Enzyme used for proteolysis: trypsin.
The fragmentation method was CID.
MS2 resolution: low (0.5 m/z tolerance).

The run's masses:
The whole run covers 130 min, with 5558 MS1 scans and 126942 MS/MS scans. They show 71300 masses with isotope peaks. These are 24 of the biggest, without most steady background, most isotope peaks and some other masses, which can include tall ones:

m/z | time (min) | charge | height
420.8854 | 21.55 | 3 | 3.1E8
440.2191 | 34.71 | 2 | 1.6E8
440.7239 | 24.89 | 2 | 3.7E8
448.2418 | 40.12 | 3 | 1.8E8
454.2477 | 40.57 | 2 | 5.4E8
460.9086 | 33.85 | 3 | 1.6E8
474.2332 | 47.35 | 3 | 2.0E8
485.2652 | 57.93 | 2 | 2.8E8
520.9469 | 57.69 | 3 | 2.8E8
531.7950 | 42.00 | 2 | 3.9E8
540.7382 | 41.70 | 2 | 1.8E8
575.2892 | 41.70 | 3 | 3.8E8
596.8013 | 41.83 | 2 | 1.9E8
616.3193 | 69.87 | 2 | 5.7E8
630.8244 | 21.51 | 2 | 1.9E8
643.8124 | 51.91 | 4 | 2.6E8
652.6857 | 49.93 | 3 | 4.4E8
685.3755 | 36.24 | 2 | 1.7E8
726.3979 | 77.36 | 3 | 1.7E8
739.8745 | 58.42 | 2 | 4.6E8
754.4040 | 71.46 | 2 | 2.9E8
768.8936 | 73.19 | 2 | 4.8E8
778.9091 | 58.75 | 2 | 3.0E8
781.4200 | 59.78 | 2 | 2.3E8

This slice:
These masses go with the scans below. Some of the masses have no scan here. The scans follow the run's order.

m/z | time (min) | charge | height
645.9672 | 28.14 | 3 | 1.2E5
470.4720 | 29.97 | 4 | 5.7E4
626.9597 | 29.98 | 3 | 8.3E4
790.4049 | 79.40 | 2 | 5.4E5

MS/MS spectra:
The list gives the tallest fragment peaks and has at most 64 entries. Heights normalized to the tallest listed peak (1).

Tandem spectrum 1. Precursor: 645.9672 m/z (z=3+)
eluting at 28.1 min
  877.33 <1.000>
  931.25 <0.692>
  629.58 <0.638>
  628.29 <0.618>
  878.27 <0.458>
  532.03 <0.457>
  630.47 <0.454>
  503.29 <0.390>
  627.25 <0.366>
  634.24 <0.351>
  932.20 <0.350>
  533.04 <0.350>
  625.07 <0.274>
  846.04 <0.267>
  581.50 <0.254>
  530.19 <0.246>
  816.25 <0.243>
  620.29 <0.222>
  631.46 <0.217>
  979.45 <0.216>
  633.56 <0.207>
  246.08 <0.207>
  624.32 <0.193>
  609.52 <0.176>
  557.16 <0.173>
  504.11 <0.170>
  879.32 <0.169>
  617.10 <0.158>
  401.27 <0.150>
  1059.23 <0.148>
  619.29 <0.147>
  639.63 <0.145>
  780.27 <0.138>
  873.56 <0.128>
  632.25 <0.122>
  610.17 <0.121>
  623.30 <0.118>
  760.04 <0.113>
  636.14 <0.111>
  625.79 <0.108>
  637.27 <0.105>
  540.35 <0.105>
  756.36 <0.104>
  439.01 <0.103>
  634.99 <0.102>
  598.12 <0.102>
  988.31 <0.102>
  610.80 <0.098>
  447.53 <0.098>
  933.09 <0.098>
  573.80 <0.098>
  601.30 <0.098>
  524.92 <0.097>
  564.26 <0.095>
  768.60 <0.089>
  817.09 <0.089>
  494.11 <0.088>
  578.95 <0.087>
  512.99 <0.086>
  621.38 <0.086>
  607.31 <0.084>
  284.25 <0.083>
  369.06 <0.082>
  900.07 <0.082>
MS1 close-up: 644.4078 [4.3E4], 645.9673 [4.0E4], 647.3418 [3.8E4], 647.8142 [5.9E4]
Rank 1: REDC(cam)SPADKPYIEEAR
Certainty: 99%
Interpreted peaks:
| m/z | ion |
|---|---|
| 246.08 | y2 |
| 617.10 | y5 |
| 780.27 | y6 |
| 877.33 | y7 |
| 503.29 | y8^2+ |
| 768.60 | y13^2+ |
| 401.27 | b3 |
| 816.25 | b7 |
| 931.25 | b8 |
| 530.19 | b9^2+ |
| 578.95 | b10^2+ |
| 846.04 | b14^2+ |
| 817.09 | b7 isotope |
| 878.27 | y7 isotope |
| 932.20 | b8 isotope |

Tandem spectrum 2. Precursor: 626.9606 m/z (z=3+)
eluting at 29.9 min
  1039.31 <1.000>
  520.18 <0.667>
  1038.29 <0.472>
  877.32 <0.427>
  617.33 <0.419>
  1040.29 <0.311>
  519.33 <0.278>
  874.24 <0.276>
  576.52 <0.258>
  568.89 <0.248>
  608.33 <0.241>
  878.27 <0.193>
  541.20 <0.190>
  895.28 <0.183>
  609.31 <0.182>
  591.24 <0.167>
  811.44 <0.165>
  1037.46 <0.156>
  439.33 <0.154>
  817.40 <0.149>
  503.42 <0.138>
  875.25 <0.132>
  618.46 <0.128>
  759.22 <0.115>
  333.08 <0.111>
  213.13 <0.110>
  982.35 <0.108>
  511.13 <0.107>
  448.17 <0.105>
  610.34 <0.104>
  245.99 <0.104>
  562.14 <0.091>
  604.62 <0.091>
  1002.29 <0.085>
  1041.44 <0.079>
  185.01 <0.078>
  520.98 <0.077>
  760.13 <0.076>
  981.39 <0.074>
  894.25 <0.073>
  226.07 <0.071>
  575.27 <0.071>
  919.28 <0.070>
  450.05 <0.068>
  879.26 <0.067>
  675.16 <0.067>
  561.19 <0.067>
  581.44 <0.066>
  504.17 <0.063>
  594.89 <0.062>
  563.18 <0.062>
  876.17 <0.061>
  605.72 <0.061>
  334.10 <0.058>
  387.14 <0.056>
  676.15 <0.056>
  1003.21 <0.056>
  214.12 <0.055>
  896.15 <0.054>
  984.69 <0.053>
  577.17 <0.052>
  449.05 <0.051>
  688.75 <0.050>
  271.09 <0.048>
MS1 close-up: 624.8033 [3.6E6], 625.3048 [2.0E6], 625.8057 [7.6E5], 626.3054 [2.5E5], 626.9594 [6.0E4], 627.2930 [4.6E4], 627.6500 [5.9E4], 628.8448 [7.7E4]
Against scan 1, the neutral mass is about 57.02 Da lighter. The peaks in common include scan 1's y2, y5, y7 and y8^2+. Moved by the same mass, divided by the ion's charge: scan 1's b7 to 759.22, b8 to 874.24, b14^2+ to 817.40.
Rank 1: REDCSPADKPYIEEAR
Certainty: 99%
Interpreted peaks:
| m/z | ion |
|---|---|
| 245.99 | y2 |
| 617.33 | y5 |
| 877.32 | y7 |
| 439.33 | y7^2+ |
| 503.42 | y8^2+ |
| 591.24 | b5 |
| 759.22 | b7 |
| 874.24 | b8 |
| 1002.29 | b9 |
| 817.40 | b14^2+ |
| 541.20 | b10-H2O^2+ |
| 568.89 | b15^3+ or y15-H2O^3+ |
| 618.46 | y5 isotope |
| 875.25 | b8 isotope |
| 878.27 | y7 isotope |
| 1003.21 | b9 isotope |

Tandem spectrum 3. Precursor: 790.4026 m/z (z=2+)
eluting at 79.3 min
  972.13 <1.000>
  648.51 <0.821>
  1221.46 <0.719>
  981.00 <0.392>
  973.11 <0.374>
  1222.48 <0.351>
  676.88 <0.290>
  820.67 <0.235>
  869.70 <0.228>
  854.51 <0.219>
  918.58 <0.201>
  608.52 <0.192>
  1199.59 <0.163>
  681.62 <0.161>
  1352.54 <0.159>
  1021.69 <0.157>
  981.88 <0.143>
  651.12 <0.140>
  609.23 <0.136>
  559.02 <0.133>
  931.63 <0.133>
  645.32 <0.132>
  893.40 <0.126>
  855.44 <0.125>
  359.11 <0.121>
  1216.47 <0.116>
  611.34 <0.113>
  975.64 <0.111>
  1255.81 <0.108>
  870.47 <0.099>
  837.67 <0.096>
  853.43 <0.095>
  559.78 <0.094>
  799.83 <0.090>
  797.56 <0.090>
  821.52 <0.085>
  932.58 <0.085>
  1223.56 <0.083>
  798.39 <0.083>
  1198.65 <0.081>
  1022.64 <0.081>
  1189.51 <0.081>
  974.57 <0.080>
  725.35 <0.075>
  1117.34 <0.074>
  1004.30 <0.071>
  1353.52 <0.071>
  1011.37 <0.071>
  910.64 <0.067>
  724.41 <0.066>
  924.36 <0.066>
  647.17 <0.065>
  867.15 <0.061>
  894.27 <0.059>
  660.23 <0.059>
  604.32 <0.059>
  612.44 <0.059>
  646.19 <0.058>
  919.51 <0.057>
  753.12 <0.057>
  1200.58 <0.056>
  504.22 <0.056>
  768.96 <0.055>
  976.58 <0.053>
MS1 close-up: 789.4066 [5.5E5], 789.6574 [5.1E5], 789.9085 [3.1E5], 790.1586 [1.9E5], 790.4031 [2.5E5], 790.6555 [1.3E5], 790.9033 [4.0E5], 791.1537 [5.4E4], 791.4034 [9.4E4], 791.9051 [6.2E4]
Rank 1: NIMPLSAAMFLSER
Certainty: 99%
Interpreted peaks:
| m/z | ion |
|---|---|
| 504.22 | y4 |
| 651.12 | y5 |
| 853.43 | y7 |
| 924.36 | y8 |
| 1011.37 | y9 |
| 1221.46 | y11 |
| 611.34 | y11^2+ |
| 1352.54 | y12 |
| 676.88 | y12^2+ |
| 359.11 | b3 |
| 1189.51 | b11 |
| 724.41 | y13-H2O^2+ |
| 1222.48 | y11 isotope |
| 1353.52 | y12 isotope |

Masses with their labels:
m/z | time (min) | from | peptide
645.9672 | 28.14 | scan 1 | REDC(cam)SPADKPYIEEAR
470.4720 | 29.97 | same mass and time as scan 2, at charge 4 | REDCSPADKPYIEEAR
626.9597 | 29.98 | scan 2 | REDCSPADKPYIEEAR
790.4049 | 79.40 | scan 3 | NIMPLSAAMFLSER